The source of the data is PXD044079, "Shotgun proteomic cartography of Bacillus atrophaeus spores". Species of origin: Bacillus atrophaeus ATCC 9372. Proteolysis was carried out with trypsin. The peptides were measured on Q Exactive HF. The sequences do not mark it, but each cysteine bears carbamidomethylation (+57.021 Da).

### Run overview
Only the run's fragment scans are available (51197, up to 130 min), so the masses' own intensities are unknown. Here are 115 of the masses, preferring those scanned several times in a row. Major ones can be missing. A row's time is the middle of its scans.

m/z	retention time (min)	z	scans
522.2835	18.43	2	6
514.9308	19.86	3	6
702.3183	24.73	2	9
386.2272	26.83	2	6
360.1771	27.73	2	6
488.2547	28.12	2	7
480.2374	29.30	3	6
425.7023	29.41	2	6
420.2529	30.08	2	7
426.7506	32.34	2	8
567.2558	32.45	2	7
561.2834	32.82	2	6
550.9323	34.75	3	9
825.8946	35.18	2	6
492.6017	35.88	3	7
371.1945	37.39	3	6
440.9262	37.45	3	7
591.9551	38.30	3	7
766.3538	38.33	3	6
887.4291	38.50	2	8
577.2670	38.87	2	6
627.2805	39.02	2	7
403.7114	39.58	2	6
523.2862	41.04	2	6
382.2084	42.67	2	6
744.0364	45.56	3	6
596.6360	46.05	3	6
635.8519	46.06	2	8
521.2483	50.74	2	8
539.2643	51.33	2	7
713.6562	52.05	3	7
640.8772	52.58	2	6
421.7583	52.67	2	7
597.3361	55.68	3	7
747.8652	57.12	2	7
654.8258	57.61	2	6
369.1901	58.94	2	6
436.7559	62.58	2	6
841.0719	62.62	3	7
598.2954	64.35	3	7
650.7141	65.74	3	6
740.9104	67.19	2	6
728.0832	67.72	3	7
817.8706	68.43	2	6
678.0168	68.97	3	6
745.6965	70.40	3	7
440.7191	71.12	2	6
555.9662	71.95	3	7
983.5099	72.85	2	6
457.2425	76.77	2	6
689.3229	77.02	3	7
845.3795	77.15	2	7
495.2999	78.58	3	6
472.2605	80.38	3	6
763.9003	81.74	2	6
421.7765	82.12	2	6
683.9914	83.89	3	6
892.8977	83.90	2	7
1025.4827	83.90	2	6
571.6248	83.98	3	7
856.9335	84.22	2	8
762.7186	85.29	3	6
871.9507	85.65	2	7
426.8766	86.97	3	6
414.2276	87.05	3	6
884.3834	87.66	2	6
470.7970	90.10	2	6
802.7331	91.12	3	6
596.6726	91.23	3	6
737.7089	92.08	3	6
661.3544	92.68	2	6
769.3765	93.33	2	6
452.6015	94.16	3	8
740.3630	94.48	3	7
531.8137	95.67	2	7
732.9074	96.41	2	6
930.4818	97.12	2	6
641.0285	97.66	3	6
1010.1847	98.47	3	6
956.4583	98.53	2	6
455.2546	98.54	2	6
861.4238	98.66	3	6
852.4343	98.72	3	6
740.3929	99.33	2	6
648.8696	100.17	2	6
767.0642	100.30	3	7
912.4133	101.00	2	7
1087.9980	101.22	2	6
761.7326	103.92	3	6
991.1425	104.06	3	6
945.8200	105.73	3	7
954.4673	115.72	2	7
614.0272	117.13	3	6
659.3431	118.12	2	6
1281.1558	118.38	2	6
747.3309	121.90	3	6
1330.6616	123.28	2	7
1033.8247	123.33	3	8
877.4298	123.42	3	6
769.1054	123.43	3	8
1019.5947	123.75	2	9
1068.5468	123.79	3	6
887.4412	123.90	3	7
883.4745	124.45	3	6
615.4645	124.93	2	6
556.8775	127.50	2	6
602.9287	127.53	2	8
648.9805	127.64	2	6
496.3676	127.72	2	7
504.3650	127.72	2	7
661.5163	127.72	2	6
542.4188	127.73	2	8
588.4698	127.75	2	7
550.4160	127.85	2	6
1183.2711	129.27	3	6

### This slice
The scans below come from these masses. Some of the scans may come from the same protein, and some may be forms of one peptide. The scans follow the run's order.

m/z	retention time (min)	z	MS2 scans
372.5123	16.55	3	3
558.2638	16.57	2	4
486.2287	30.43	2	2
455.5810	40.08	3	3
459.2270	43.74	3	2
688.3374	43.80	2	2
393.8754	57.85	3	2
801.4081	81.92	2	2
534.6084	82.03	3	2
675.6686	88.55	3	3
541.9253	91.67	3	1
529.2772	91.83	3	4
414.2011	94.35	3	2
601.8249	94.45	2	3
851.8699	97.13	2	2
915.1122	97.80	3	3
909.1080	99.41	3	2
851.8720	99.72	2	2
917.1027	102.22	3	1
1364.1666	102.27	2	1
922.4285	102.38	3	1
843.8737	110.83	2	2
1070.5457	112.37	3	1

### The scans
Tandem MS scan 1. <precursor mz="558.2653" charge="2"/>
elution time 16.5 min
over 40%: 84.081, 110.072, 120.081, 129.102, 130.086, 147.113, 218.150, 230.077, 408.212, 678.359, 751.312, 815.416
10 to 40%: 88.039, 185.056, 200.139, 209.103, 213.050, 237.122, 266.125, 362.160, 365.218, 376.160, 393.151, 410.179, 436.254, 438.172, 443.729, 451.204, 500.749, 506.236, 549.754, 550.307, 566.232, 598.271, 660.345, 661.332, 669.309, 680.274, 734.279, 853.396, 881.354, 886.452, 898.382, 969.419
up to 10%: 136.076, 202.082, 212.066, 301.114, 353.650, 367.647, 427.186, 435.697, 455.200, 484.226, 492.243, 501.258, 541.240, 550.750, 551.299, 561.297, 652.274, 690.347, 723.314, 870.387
Candidate: DNAHQNAFAK
Reliability: 99%
Source protein: CotJC protein (BATR1942_10415, A0ABM5LYM1)
Peak annotations:
y1	147.11
y1-H2O	129.10
b2	230.08
immonium H	110.07
y2	218.15
immonium F	120.08
b7	751.31
y7 2+	408.21
y1-NH3	130.09
y6	678.36
immonium K-NH3	84.08
y7	815.42
y8 2+	443.73
b4	438.17
b8	898.38
prec-NH3 2+	549.75
y3	365.22
a4	410.18
b6	680.27
b5	566.23
y6-NH3	661.33
y8	886.45
y2-H2O	200.14
b7-NH3	734.28
y9 2+	500.75
internal AH	209.10
b9	969.42
b8-NH3	881.35
b2-NH3	213.05
internal NAHQ	451.20
y4	436.25
a1	88.04
internal HQ	266.13
b7 2+	376.16
y9-NH3 2+	492.24
b3	301.11
a7	723.31
a2	202.08
b7-NH3 2+	367.65
b2-H2O	212.07
a8	870.39

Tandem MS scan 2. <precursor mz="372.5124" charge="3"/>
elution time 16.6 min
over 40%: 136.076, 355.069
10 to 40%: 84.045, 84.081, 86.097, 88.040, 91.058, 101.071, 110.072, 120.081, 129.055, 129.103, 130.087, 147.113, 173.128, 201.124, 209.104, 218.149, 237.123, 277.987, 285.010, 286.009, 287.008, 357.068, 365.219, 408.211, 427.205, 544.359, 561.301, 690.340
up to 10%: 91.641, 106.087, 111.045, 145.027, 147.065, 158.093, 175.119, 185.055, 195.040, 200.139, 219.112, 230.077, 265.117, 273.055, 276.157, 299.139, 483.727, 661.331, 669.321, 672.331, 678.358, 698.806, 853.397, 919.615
Same neutral mass as scan 1, in a different charge state and at about the same time. Recurring here: that scan's b2, y1, y2, y3, y6 and y7 2+.
Candidate: DNAHQNAFAK
Reliability: 99%
Source protein: CotJC protein (BATR1942_10415, A0ABM5LYM1)
Peak annotations:
y1-H2O	129.10
immonium F	120.08
immonium K-NH3	84.08
y1	147.11
a1	88.04
y2	218.15
y1-NH3	130.09
y3	365.22
immonium H	110.07
y7 2+	408.21
immonium Q	101.07
y2-NH3	201.12
immonium Q-NH3	84.05
y6	678.36
y6-NH3	661.33
y2-H2O	200.14
b2	230.08

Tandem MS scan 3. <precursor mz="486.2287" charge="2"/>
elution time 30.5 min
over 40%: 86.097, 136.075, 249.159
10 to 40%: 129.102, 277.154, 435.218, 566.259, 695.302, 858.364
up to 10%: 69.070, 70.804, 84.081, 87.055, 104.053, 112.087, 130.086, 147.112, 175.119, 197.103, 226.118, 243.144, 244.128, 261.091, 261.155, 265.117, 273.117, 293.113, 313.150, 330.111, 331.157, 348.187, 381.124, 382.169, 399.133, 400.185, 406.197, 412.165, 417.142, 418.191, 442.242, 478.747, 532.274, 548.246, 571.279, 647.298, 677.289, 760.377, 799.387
Candidate: IYEMSSNK
Reliability: 99%
Source protein: CotJC protein (BATR1942_10415, A0ABM5LYM1)
Peak annotations:
immonium L/I	86.10
a2	249.16
immonium Y	136.08
y6	695.30
y5	566.26
y7	858.36
y4	435.22
b2	277.15
y1-H2O	129.10
y2	261.16
y6-H2O	677.29
y3	348.19
internal YE	293.11
b3	406.20
y1	147.11
internal YE-CO	265.12
immonium K-NH3	84.08
y2-NH3	244.13
immonium M	104.05
y3-NH3	331.16
y4-NH3	418.19
internal EM	261.09
y5-H2O	548.25
y2-H2O	243.14
y1-NH3	130.09
immonium N	87.06

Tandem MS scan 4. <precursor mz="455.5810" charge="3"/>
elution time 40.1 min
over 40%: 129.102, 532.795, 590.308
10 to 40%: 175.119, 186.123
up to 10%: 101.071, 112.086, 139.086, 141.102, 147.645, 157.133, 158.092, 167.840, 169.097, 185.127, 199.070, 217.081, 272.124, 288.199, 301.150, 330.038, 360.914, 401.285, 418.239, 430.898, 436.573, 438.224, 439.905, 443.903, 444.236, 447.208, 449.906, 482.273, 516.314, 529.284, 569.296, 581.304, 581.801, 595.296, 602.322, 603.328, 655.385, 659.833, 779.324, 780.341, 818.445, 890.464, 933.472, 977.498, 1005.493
Candidate: GKDTQYRDLLR
Reliability: 99%
Source protein: CotJC protein (BATR1942_10415, A0ABM5LYM1)
Peak annotations:
y9 2+	590.31
y8 2+	532.80
y1	175.12
b2	186.12
y9-NH3 2+	581.80
y3	401.29
y9-H2O 2+	581.30
b2-NH3	169.10
y6-NH3	818.45
b3	301.15
y6 2+	418.24
y10 3+	436.57
y4	516.31
y7 2+	482.27
immonium Q	101.07
prec-NH3 3+	449.91
y5-NH3	655.39
y2	288.20
immonium R-NH3	112.09
internal DT	217.08
y1-NH3	158.09
internal DT-H2O	199.07

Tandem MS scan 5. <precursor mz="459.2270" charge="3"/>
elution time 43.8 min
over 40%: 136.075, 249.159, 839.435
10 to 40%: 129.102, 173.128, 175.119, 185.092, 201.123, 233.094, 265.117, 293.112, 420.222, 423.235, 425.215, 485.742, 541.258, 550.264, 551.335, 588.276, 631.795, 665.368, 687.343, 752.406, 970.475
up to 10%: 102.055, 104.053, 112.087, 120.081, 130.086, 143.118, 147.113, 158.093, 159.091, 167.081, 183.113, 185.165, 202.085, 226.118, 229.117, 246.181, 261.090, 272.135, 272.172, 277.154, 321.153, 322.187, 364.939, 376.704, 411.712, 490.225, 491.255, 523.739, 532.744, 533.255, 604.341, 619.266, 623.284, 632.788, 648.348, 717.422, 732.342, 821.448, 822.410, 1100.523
Relative to scan 3, this peptide measures about 404.22 Da heavier. The peaks in common include scan 3's b2. Shifted by that mass: that scan's y1 to 551.34 (y4 here), y2 to 665.37 (y5 here), y3 to 752.41 (y6 here), y4 to 839.44 (y7 here), y5 to 970.48 (y8 here).
Candidate: IYEMSSNKTFR
Reliability: 99%
Source protein: CotJC protein (BATR1942_10415, A0ABM5LYM1)
Peak annotations:
immonium Y	136.08
y7	839.44
a2	249.16
y8	970.48
internal YE-CO	265.12
y8 2+	485.74
y9-H2O 2+	541.26
internal YE	293.11
y9 2+	550.26
y10 2+	631.80
y1	175.12
y7 2+	420.22
y3	423.24
y6	752.41
internal EM-CO	233.09
y4	551.34
y5	665.37
b2	277.15
immonium M	104.05
y7-NH3	822.41
y10-NH3 2+	623.28
y2	322.19
y6 2+	376.70
immonium F	120.08
y7-NH3 2+	411.71
internal EM	261.09
immonium E	102.06
y1-NH3	158.09
y5-NH3	648.35
immonium R-NH3	112.09

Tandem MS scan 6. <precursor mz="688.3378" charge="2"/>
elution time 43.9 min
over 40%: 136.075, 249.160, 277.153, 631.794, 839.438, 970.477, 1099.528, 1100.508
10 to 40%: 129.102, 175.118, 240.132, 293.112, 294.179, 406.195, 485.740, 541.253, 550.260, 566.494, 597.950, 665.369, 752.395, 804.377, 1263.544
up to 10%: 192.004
The same neutral mass as scan 5, at another charge and at about the same time. The peaks in common include scan 5's y1, y5, y6, y7, y8, y8 2+, y9 2+ and y10 2+.
Candidate: IYEMSSNKTFR
Reliability: 99%
Source protein: CotJC protein (BATR1942_10415, A0ABM5LYM1)
Peak annotations:
a2	249.16
y8	970.48
y7	839.44
y10 2+	631.79
b2	277.15
immonium Y	136.08
b3	406.20
y8 2+	485.74
y9 2+	550.26
y6	752.40
y1	175.12
y9-H2O 2+	541.25
internal YE	293.11
y5	665.37

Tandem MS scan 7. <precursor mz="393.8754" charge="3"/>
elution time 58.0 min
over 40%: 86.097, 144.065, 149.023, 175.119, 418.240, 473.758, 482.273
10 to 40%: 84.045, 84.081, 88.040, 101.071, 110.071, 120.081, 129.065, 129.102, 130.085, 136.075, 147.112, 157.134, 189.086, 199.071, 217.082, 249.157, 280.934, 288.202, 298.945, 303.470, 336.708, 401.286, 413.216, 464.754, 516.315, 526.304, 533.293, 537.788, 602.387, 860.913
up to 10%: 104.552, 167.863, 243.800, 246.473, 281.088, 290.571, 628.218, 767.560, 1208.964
Against scan 4, the neutral mass is about 185.12 Da lighter. Shared peaks include scan 4's y1, y2, y3, y4, y6 2+ and y7 2+.
Candidate: DTQYRDLLR
Reliability: 99%
Source protein: CotJC protein (BATR1942_10415, A0ABM5LYM1)
Peak annotations:
immonium L/I	86.10
y6 2+	418.24
y7 2+	482.27
y7-NH3 2+	473.76
y1	175.12
a2	189.09
a1	88.04
immonium Y	136.08
y3	401.29
y2	288.20
immonium Q-NH3	84.05
immonium Q	101.07
y4	516.32
b2	217.08
b2-H2O	199.07
y5 2+	336.71

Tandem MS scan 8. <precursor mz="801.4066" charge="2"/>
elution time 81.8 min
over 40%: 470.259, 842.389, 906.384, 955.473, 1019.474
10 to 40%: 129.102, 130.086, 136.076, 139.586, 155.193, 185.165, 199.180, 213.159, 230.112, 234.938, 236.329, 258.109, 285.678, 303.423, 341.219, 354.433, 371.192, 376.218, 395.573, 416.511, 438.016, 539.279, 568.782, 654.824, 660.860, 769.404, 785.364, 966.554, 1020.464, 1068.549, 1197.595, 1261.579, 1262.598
Candidate: VLQEILGGHFGEM(ox)R
Reliability: 90%
Source protein: CotJC protein (BATR1942_10415, A0ABM5LYM1)
Peak annotations:
y8	906.38
y9	1019.47
y9-CH4SO	955.47
y8-CH4SO	842.39
b4	470.26
b3	341.22
y10-CH4SO	1068.55
prec-CH4SO 2+	769.40
y11-CH4SO	1197.60
y11	1261.58
internal LQE	371.19
y7-CH4SO	785.36
b2	213.16
a2	185.17
b10-NH3 2+	539.28

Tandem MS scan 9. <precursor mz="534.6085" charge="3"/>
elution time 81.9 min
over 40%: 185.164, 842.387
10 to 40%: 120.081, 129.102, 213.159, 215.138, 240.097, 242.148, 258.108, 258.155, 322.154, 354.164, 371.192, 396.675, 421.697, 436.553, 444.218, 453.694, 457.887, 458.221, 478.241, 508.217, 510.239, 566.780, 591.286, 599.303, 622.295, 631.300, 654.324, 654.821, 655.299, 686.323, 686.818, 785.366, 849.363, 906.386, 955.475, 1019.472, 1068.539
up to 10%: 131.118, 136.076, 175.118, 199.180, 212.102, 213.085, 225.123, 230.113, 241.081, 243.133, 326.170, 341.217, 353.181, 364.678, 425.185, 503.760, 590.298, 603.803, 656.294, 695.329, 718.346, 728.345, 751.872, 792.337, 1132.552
The same neutral mass as scan 8, at another charge and at about the same time. The peaks in common include that scan's b2, b3, y8 and y9.
Candidate: VLQEILGGHFGEM(ox)R
Reliability: 99%
Source protein: CotJC protein (BATR1942_10415, A0ABM5LYM1)
Peak annotations:
a2	185.16
y8-CH4SO	842.39
y8	906.39
y9 2+	510.24
y12-NH3 2+	686.82
internal LQE	371.19
internal QE	258.11
y8 2+	453.69
b2	213.16
y9-CH4SO	955.48
y5-CH4SO	591.29
y4	508.22
y9	1019.47
internal LQ	242.15
internal EI-CO	215.14
y10 2+	566.78
y12-H2O 2+	686.32
y2-CH4SO	258.16
y8-CH4SO 2+	421.70
y11 2+	631.30
y9-CH4SO 2+	478.24
y2	322.15
y4-CH4SO	444.22
immonium F	120.08
y6 2+	396.68
y11-H2O 2+	622.30
internal QE-H2O	240.10
y7-CH4SO	785.37
y7	849.36
y11-CH4SO 2+	599.30
y1	175.12
b3	341.22
internal EI	243.13
y6-CH4SO	728.35
internal QE-CO	230.11
y12 2+	695.33
y7 2+	425.19
internal LQE-H2O	353.18
y10	1132.55
y6-CH4SO 2+	364.68
internal EI-H2O	225.12
y13 2+	751.87
y6	792.34

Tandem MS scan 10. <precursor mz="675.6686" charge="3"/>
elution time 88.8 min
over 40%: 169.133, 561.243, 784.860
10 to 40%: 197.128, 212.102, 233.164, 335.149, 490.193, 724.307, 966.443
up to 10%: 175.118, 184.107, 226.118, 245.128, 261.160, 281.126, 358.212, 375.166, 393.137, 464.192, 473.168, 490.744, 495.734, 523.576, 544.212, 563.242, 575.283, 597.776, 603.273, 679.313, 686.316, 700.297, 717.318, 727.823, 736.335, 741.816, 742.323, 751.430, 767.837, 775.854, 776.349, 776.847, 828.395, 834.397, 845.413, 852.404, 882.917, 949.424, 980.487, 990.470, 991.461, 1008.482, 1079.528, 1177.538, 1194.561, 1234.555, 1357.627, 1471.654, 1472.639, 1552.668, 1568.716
Candidate: LFPVPNYDINKYPECR
Reliability: 99%
Source protein: CotJC protein (BATR1942_10415, A0ABM5LYM1)
Peak annotations:
y12 2+	784.86
internal PV-CO	169.13
y4	561.24
a2	233.16
y5	724.31
internal PV	197.13
internal PNYD	490.19
y7	966.44
internal PN	212.10
y2	335.15
b2	261.16
y8	1079.53
y14 2+	882.92
y12-NH3 2+ 13C	776.85
y12	1568.72
y6	852.40
y9	1194.56
y12-NH3 2+	776.35
y10 2+	679.31
y11 2+	736.34
internal PNY	375.17
y10	1357.63
internal PNYDI	603.27
y13 2+	834.40
internal PNYDIN	717.32
y1	175.12
y11-NH3 2+	727.82
y4-NH3	544.21
y12-H2O 2+	775.85
y11	1471.65
y4 2+	281.13
b3	358.21
internal PVPNYD	686.32
internal PN-CO	184.11
internal NYD	393.14
internal FP	245.13
y3	464.19
y9-NH3	1177.54
y9 2+	597.78
y7-NH3	949.42

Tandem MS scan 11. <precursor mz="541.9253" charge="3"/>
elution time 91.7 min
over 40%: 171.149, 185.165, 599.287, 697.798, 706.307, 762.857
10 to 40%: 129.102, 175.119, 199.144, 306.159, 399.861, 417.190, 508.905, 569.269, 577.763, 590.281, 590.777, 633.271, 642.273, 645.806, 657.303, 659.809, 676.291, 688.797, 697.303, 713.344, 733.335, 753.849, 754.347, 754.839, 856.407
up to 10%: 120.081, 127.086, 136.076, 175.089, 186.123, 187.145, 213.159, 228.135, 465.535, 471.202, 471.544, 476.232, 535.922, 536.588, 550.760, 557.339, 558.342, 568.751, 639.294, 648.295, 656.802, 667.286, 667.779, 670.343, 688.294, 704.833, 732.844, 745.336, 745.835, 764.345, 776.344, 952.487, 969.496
Compared with scan 9, this peptide measures about 21.95 Da heavier. Recurring here: that scan's b2 and y1. Shifted by that mass, divided by the ion's charge: scan 9's y11 2+ to 642.27, y12 2+ to 706.31, y13 2+ to 762.86.
Candidate: VLQEILGGHFGEMR and a calcium ion in place of two protons (+37.947 Da), position not fixed by the fragments
Reliability: 90%
Source protein: CotJC protein (BATR1942_10415, A0ABM5LYM1)
Peak annotations:
y13 2+	762.86
y12 2+	706.31
a2	185.17
y12-NH3 2+	697.80
y12-H2O 2+	697.30
y2	306.16
y13 3+	508.91
y1	175.12
y13-NH3 2+	754.35
y11 2+	642.27
y13-H2O 2+	753.85
b12 2+	659.81
y11-H2O 2+	633.27
y7 2+	417.19
immonium F	120.08
internal LGG	228.14
b2	213.16
prec-H2O 3+	535.92
y5	639.29
y6	776.34

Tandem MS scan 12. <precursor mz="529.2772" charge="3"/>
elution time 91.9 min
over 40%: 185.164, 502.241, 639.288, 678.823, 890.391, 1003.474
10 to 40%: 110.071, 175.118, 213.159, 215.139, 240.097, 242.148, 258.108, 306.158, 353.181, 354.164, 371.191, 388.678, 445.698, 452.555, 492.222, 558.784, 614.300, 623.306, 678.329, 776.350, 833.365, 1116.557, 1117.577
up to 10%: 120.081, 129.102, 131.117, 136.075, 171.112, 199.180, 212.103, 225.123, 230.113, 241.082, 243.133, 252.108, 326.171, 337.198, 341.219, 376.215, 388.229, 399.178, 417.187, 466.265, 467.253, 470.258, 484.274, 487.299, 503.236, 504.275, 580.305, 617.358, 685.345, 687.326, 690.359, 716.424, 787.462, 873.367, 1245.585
Relative to scan 8, this peptide measures about 15.99 Da lighter. The peaks in common include scan 8's b2, b3 and b4. Shifted by that mass: scan 8's y8 to 890.39, y9 to 1003.47, y11 to 1245.59.
Candidate: VLQEILGGHFGEMR
Reliability: 99%
Source protein: CotJC protein (BATR1942_10415, A0ABM5LYM1)
Peak annotations:
y8	890.39
a2	185.16
y9	1003.47
y12-NH3 2+	678.82
y9 2+	502.24
y5	639.29
y2	306.16
y8 2+	445.70
internal QE	258.11
internal LQE	371.19
y4	492.22
y12-H2O 2+	678.33
b2	213.16
y10	1116.56
y6 2+	388.68
y11-H2O 2+	614.30
y7	833.37
internal LQ	242.15
internal EI-CO	215.14
internal QE-H2O	240.10
y10 2+	558.78
y11 2+	623.31
y1	175.12
y6	776.35
immonium H	110.07
internal LQE-H2O	353.18
internal QE-CO	230.11
immonium F	120.08
y7 2+	417.19
internal EI	243.13
y11	1245.59
y12 2+	687.33
internal EI-H2O	225.12
internal GGH	252.11
internal LQEI	484.27
internal GGHF	399.18
b3	341.22
y8-NH3	873.37
b4	470.26
internal LG	171.11
Another precursor seems to contribute: KELDQALAVIQSAAK, 3+, precursor 528.97. Ions: y4 376.22, y5 504.28, y6 617.36, b6 685.35, y7 716.42, y8 787.46

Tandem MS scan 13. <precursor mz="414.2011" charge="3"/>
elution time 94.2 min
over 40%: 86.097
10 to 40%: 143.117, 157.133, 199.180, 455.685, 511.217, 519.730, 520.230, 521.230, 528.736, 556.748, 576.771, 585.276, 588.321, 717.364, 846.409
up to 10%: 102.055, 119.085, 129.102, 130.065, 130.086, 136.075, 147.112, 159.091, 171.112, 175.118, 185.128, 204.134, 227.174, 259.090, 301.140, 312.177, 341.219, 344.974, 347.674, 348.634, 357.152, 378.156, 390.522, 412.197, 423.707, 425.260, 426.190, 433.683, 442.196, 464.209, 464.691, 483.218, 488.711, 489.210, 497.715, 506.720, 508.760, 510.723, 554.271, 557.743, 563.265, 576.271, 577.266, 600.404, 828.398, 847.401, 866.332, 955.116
Candidate: ALETLGVEWGK plus a calcium ion in place of two protons (+37.947 Da), site not determined
Reliability: 90%
Source protein: CotJC protein (BATR1942_10415, A0ABM5LYM1)
Peak annotations:
immonium L/I	86.10
a2	157.13
y10 2+	585.28
internal LG-CO	143.12
y9-H2O 2+ 13C	520.23
y9-H2O 2+	519.73
y9 2+	528.74
y10-NH3 2+	576.77
y10-H2O 2+	576.27
internal LG	171.11
y1-H2O	129.10
b2	185.13
y2	204.13
immonium E	102.06
y1-NH3	130.09
y1	147.11
y10 3+	390.52
y8 2+	464.21
immonium W	159.09
y6 2+	357.15
y6-NH3 2+	348.63

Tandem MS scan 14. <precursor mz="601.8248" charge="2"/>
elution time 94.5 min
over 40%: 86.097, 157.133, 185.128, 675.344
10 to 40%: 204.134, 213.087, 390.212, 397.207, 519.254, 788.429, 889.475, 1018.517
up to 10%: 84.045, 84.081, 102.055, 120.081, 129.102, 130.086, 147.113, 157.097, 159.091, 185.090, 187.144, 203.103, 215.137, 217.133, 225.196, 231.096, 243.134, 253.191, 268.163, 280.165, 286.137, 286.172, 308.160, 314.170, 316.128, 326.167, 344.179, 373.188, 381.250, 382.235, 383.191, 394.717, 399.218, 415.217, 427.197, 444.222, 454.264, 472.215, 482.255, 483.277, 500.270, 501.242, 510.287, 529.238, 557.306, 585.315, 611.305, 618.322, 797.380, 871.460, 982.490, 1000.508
Compared with scan 13, the neutral mass is about 37.95 Da lighter. The peaks in common include scan 13's b2, y1 and y2.
Candidate: ALETLGVEWGK
Reliability: 99%
Source protein: CotJC protein (BATR1942_10415, A0ABM5LYM1)
Peak annotations:
a2	157.13
y6	675.34
b2	185.13
immonium L/I	86.10
y3	390.21
y8	889.48
y7	788.43
y9	1018.52
y4	519.25
y2	204.13
b4-H2O	397.21
internal ET-H2O	213.09
y9-H2O	1000.51
b3	314.17
y4-H2O	501.24
y1-H2O	129.10
y5	618.32
internal LET-H2O	326.17
b4	415.22
internal LE	243.13
immonium W	159.09
y1	147.11
immonium E	102.06
internal ET	231.10
internal TL	215.14
internal GVE	286.14
internal LET	344.18
b5-H2O	510.29
immonium K-NH3	84.08
internal GVEW	472.22
y1-NH3	130.09
internal GV	157.10
internal ET-CO	203.10
internal TL-CO	187.14
y8-H2O	871.46
immonium E-H2O	84.05
y3-NH3	373.19
a3	286.17
y7 2+	394.72
internal EW	316.13

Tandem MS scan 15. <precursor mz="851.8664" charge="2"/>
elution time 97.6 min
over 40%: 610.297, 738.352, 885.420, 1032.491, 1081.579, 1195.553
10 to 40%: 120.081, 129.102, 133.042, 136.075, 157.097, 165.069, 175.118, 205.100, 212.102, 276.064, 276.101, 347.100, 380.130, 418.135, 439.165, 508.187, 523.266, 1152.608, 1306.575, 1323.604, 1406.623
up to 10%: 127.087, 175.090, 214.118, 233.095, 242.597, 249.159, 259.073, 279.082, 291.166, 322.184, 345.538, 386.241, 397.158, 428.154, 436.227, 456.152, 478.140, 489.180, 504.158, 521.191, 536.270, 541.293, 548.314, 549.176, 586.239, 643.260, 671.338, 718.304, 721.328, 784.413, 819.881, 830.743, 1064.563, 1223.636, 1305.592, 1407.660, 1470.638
Candidate: TMM(ox)QYFFQSSNFR
Reliability: 90%
Source protein: CotJC protein (BATR1942_10415, A0ABM5LYM1)
Peak annotations:
y8	1032.49
y7	885.42
y9	1195.55
y5	610.30
y6	738.35
y10	1323.60
internal M(ox)Q	276.10
y1	175.12
a2	205.10
y10-NH3	1306.58
internal M(ox)QY	439.17
b3	380.13
immonium Y	136.08
immonium F	120.08
y4	523.27
b4	508.19
b2	233.10
y6-NH3	721.33
y3	436.23
y11	1470.64
y10-H2O	1305.59
y2	322.18
internal MM(ox)	279.08
Another precursor seems to contribute: AMCDAAPSIIHLMDR, 2+, precursor 850.90. Ions: b4 478.14, b5 549.18, y6 784.41, y9 1081.58

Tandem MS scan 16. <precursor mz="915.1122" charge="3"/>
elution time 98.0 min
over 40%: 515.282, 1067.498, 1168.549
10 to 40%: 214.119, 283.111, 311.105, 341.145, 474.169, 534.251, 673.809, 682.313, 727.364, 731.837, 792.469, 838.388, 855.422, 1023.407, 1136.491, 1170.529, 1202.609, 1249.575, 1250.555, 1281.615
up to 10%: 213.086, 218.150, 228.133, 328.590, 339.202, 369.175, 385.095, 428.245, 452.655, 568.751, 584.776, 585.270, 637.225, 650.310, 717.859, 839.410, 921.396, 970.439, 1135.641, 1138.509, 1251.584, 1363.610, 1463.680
Candidate: M(ox)YYYKEELINVITPDQPDPEAAK
Reliability: 99%
Source protein: CotJC protein (BATR1942_10415, A0ABM5LYM1)
Peak annotations:
y10	1067.50
y11	1168.55
y5	515.28
y7	727.36
y10 2+	534.25
b10 2+	682.31
y12	1281.62
b8	1136.49
b3	474.17
y8-NH3	838.39
b9	1249.58
a2	283.11
b10-NH3 2+	673.81
internal PDQ	341.15
internal NV	214.12
b2	311.11
b7	1023.41
y8	855.42
b11 2+	731.84
y9	970.44
b10	1363.61
y11 2+	584.78
b8 2+	568.75
b4	637.23
internal PEAA	369.18
internal IN	228.13
internal PD	213.09
y2	218.15

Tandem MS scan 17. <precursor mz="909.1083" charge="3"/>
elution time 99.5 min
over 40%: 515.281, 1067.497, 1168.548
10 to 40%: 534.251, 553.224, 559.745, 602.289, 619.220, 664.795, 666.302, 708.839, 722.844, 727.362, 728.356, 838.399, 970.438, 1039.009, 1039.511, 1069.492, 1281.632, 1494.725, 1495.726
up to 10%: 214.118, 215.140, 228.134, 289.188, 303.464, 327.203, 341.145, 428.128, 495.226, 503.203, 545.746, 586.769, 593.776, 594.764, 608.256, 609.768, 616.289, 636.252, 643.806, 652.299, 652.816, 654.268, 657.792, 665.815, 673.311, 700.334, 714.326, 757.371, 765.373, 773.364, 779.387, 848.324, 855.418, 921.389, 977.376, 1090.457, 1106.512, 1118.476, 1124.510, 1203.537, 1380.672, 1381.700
Candidate: M(ox)YYYKE(-h2o)ELINVITPDQPDPEAAK
Reliability: 40%
Alternatives: M(ox)YYYKEE(-h2o)LINVITPDQPDPEAAK, 40%
Too few site-determining ions to place the modification firmly.
Source protein: CotJC protein (BATR1942_10415, A0ABM5LYM1), if the peptide is right
Peak annotations for the leading candidate:
y10	1067.50
y5	515.28
y11	1168.55
y12	1281.63
y7	727.36
b4-H2O	619.22
y8-NH3	838.40
b17-H2O 2+	1039.51
b11 2+	722.84
y10 2+	534.25
y14 13C	1495.73
y14	1494.73
internal PDQPD	553.22
b10-NH3 2+	664.80
b8 2+	559.75
y9	970.44
b9 2+	616.29
b11-NH3 2+	714.33
b11-CH4SO	1380.67
y8	855.42
internal INV	327.20
b10 2+	673.31
internal PDQ	341.15
internal NV	214.12
b7 2+	503.20
b12 2+	779.39
internal IN	228.13
b8	1118.48
internal IT	215.14
y3	289.19

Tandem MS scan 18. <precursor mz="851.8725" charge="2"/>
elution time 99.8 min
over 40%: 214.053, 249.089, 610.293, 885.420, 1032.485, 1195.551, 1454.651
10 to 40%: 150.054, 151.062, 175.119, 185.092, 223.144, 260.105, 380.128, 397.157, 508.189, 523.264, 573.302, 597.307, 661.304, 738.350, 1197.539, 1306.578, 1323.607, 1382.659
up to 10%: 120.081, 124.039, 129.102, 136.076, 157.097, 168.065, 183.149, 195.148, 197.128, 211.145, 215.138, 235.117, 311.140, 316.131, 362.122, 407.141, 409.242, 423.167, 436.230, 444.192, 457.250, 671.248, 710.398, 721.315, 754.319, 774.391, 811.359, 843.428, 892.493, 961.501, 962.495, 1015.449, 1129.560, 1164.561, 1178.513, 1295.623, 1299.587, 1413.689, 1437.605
Same precursor as scan 15, but 2 min later. A modification may sit on another residue here, which would move the fragments between the two sites. Shared peaks include scan 15's y3, y4, y5, y6, y7, y8, y9 and y10.
Candidate: TM(ox)MQYFFQSSNFR
Reliability: 99%
Source protein: CotJC protein (BATR1942_10415, A0ABM5LYM1)
Peak annotations:
y9	1195.55
y8	1032.49
y7	885.42
b2	249.09
y11	1454.65
y5	610.29
y6	738.35
y10	1323.61
b3	380.13
internal MQ	260.11
b4	508.19
y4	523.26
y1	175.12
y10-NH3	1306.58
b2-CH4SO	185.09
y3	436.23
b3-CH4SO	316.13
internal M(ox)MQ	407.14
immonium Y	136.08
b5	671.25
y9-NH3	1178.51
b4-CH4SO	444.19
internal MQY	423.17
immonium F	120.08
b6-CH4SO	754.32
internal YF	311.14
b3-H2O	362.12
Another precursor seems to contribute: ITAQHDLIYDELINHIGM(ox)PNAR, 3+, precursor 850.76. Ions: b2 215.14, y4 457.25, y6 661.30, y7 774.39, b8 892.49

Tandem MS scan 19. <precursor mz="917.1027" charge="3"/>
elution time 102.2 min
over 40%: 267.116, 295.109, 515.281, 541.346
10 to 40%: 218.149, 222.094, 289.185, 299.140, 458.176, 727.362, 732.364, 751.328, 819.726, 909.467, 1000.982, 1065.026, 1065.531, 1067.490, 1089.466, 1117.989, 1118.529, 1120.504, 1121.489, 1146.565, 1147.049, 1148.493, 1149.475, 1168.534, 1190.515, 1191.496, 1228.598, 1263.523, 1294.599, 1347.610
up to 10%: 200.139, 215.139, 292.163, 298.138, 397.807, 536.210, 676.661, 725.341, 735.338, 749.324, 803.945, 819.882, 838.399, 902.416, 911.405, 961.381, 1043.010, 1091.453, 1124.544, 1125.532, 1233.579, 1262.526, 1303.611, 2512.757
Relative to scan 16, this peptide measures about 5.97 Da heavier. Recurring here: scan 16's y2, y5 and y7.
Candidate: MYYYKEELINVITPDQPDPEAAK and a sodium ion in place of a proton (+21.982 Da), position not fixed by the fragments
Reliability: 90%
Source protein: CotJC protein (BATR1942_10415, A0ABM5LYM1)
Peak annotations:
y5	515.28
a2	267.12
b2	295.11
b3	458.18
y10	1089.47
y3	289.19
y7	727.36
y18 2+	1000.98
y11	1190.52
y19 2+ 13C	1065.53
b10	1347.61
y2	218.15
b8	1120.50
y20 2+	1146.57
y19 2+	1065.03
b18 2+	1117.99
internal IT	215.14
y12	1303.61
y8-NH3	838.40
b9	1233.58
b5	749.32
y2-H2O	200.14
internal YK	292.16
internal PEA	298.14

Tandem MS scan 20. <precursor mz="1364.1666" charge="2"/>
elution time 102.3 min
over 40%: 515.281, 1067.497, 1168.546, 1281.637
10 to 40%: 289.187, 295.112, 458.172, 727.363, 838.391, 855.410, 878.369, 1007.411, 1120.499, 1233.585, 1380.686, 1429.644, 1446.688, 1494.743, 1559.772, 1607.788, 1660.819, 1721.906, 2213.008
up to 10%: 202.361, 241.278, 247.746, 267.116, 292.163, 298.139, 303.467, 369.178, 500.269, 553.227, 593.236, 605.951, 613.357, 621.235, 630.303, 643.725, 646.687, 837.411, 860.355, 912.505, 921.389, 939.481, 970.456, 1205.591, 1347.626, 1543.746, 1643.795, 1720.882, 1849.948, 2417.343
Relative to scan 16, the neutral mass is about 16.00 Da lighter. The peaks in common include scan 16's y5, y7, y8, y9, y10, y11 and y12. Moved by the same mass: that scan's b2 to 295.11, b3 to 458.17, b4 to 621.24, b7 to 1007.41, b8 to 1120.50.
Candidate: MYYYKEELINVITPDQPDPEAAK
Reliability: 99%
Source protein: CotJC protein (BATR1942_10415, A0ABM5LYM1)
Peak annotations:
y5	515.28
y10	1067.50
y11	1168.55
y12	1281.64
y14	1494.74
y7	727.36
y8-NH3	838.39
b9	1233.59
b7	1007.41
y13	1380.69
b3	458.17
b8	1120.50
b11	1446.69
y8	855.41
b6	878.37
b13	1660.82
b2	295.11
b12	1559.77
y3	289.19
b18	2213.01
b11-NH3	1429.64
y6	630.30
y8-H2O	837.41
b10	1347.63
internal YK	292.16
a2	267.12
y16	1720.88
b13-NH3	1643.80
y17	1849.95
internal PDQPD	553.23
b4	621.24
b6-H2O	860.36
internal PEA	298.14
a9	1205.59
y9	970.46
internal KEEL	500.27
internal PEAA	369.18

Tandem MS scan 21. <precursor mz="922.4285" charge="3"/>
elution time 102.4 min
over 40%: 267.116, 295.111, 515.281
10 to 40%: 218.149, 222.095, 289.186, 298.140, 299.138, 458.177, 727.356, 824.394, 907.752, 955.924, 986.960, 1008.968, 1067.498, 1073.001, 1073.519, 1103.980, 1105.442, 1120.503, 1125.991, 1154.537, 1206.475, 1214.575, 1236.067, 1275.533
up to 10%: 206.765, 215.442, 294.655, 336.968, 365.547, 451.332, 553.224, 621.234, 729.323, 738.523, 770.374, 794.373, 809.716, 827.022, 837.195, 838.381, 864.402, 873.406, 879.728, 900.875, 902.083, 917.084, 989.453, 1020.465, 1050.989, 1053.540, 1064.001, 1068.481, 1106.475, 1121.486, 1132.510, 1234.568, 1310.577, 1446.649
Relative to scan 20, the neutral mass is about 37.95 Da heavier. The peaks in common include scan 20's b2, b3, b4, b8, y3, y5 and y7. Shifted by that mass: that scan's y10 to 1105.44, y11 to 1206.48.
Candidate: MYYYKEELINVITPDQPDPEAAK plus a calcium ion in place of two protons (+37.947 Da), site not determined
Reliability: 90%
Source protein: CotJC protein (BATR1942_10415, A0ABM5LYM1)
Peak annotations:
y5	515.28
a2	267.12
b2	295.11
b3	458.18
y10	1105.44
b18 2+	1125.99
y20 2+	1154.54
y3	289.19
y7	727.36
y21 3+	824.39
b15 2+	955.92
y21 2+	1236.07
b8	1120.50
y11	1206.48
y18 2+	1008.97
y2	218.15
internal PEA	298.14
y19 2+	1073.00
y8-NH3	838.38
y10 2+	553.22
b4	621.23
y19-H2O 2+	1064.00
b17 2+	1068.48

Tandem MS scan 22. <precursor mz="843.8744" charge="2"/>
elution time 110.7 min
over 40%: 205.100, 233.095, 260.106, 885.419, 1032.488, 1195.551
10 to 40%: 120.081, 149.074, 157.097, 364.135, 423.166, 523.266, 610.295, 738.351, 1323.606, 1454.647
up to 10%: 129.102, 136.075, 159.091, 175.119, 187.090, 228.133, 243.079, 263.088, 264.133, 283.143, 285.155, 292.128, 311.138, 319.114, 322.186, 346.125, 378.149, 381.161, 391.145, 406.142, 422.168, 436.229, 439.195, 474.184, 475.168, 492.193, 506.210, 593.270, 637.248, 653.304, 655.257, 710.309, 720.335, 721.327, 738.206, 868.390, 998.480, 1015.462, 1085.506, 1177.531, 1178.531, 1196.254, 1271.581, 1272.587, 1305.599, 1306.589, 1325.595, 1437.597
Relative to scan 15, this peptide measures about 15.98 Da lighter. Recurring here: scan 15's y3, y4, y5, y6, y7, y8, y9 and y10. Shifted by that mass: that scan's b4 to 492.19, y11 to 1454.65.
Candidate: TMMQYFFQSSNFR
Reliability: 99%
Source protein: CotJC protein (BATR1942_10415, A0ABM5LYM1)
Peak annotations:
y8	1032.49
y9	1195.55
y7	885.42
b2	233.10
a2	205.10
internal MQ	260.11
y6	738.35
y5	610.30
y10	1323.61
y11	1454.65
y4	523.27
b3	364.14
immonium F	120.08
internal MQY	423.17
y10-H2O 2+	653.30
y1	175.12
y10-NH3	1306.59
b4	492.19
y6-NH3	721.33
y2	322.19
y8-NH3	1015.46
y3	436.23
internal QY	292.13
internal MMQ	391.15
y9-NH3	1178.53
b5	655.26
y7-NH3	868.39
immonium Y	136.08
internal QY-CO	264.13
y6-H2O	720.34
b3-H2O	346.13
y10-H2O	1305.60
internal YF	311.14
y9-H2O	1177.53
internal MM	263.09
internal YF-CO	283.14
y5-NH3	593.27
internal QYF	439.20
b4-NH3	475.17
b4-H2O	474.18
b5-H2O	637.25

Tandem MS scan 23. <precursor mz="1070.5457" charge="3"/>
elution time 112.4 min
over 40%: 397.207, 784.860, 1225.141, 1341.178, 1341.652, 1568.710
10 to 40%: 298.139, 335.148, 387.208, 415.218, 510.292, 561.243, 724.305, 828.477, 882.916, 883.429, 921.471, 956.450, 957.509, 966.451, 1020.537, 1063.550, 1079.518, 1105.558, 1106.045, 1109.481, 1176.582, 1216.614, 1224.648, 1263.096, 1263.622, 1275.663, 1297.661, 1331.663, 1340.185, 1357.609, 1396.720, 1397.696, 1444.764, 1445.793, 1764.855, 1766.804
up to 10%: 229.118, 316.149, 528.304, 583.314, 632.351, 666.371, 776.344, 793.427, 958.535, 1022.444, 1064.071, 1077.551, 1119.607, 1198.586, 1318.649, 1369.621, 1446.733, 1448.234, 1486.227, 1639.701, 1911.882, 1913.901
Candidate: ALETLGVEWGKLFPVPNYDINKYPECR selected as M+1
Reliability: 99%
Source protein: CotJC protein (BATR1942_10415, A0ABM5LYM1)
Peak annotations:
y12	1568.71
y12 2+	784.86
y22 2+	1341.18
b4-H2O	397.21
y4	561.24
b4	415.22
y14	1764.86
y7	966.45
y5	724.31
b13	1444.76
y2	335.15
y23 2+	1397.70
y18 2+	1105.56
y20 2+	1263.10
y15 2+	956.45
y14 2+	882.92
y8	1079.52
b5-H2O	510.29
y10	1357.61
y19 2+	1198.59
internal VE	229.12
y15	1911.88
b5	528.30
b7-H2O	666.37
y24 2+	1448.23
y12-NH3 2+	776.34

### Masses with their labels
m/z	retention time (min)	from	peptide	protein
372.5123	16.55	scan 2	DNAHQNAFAK	CotJC protein (A0ABM5LYM1)
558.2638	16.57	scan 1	DNAHQNAFAK	CotJC protein (A0ABM5LYM1)
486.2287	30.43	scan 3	IYEMSSNK	CotJC protein (A0ABM5LYM1)
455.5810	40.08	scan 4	GKDTQYRDLLR	CotJC protein (A0ABM5LYM1)
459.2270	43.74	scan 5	IYEMSSNKTFR	CotJC protein (A0ABM5LYM1)
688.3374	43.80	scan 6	IYEMSSNKTFR	CotJC protein (A0ABM5LYM1)
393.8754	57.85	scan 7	DTQYRDLLR	CotJC protein (A0ABM5LYM1)
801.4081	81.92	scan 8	VLQEILGGHFGEM(ox)R	CotJC protein (A0ABM5LYM1)
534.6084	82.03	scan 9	VLQEILGGHFGEM(ox)R	CotJC protein (A0ABM5LYM1)
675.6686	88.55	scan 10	LFPVPNYDINKYPECR	CotJC protein (A0ABM5LYM1)
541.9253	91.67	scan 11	VLQEILGGHFGEMR plus a calcium ion in place of two protons (+37.947 Da), site not determined	CotJC protein (A0ABM5LYM1)
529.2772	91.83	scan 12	VLQEILGGHFGEMR	CotJC protein (A0ABM5LYM1)
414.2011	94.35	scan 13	ALETLGVEWGK and a calcium ion in place of two protons (+37.947 Da), position not fixed by the fragments	CotJC protein (A0ABM5LYM1)
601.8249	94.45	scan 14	ALETLGVEWGK	CotJC protein (A0ABM5LYM1)
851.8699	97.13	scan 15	TMM(ox)QYFFQSSNFR	CotJC protein (A0ABM5LYM1)
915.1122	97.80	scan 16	M(ox)YYYKEELINVITPDQPDPEAAK	CotJC protein (A0ABM5LYM1)
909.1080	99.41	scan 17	M(ox)YYYKE(-h2o)ELINVITPDQPDPEAAK (only a guess)	CotJC protein (A0ABM5LYM1), if the peptide is right
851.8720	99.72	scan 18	TM(ox)MQYFFQSSNFR	CotJC protein (A0ABM5LYM1)
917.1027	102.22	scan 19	MYYYKEELINVITPDQPDPEAAK with a sodium ion in place of a proton (+21.982 Da); the site is not settled	CotJC protein (A0ABM5LYM1)
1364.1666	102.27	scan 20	MYYYKEELINVITPDQPDPEAAK	CotJC protein (A0ABM5LYM1)
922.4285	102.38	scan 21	MYYYKEELINVITPDQPDPEAAK and a calcium ion in place of two protons (+37.947 Da), position not fixed by the fragments	CotJC protein (A0ABM5LYM1)
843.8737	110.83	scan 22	TMMQYFFQSSNFR	CotJC protein (A0ABM5LYM1)
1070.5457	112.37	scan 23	ALETLGVEWGKLFPVPNYDINKYPECR selected as M+1	CotJC protein (A0ABM5LYM1)

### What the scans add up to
- Scans 1, 2, 3, 4, 5, 6, 7, 8, 9, 10, 11, 12, 13, 14, 15, 16, 18, 19, 20, 21, 22 and 23: 11 peptides of CotJC protein (BATR1942_10415, A0ABM5LYM1). These scans cover residues 1-61, 162-172 and 182-218 of its 285 residues. Scan 17 may belong here too.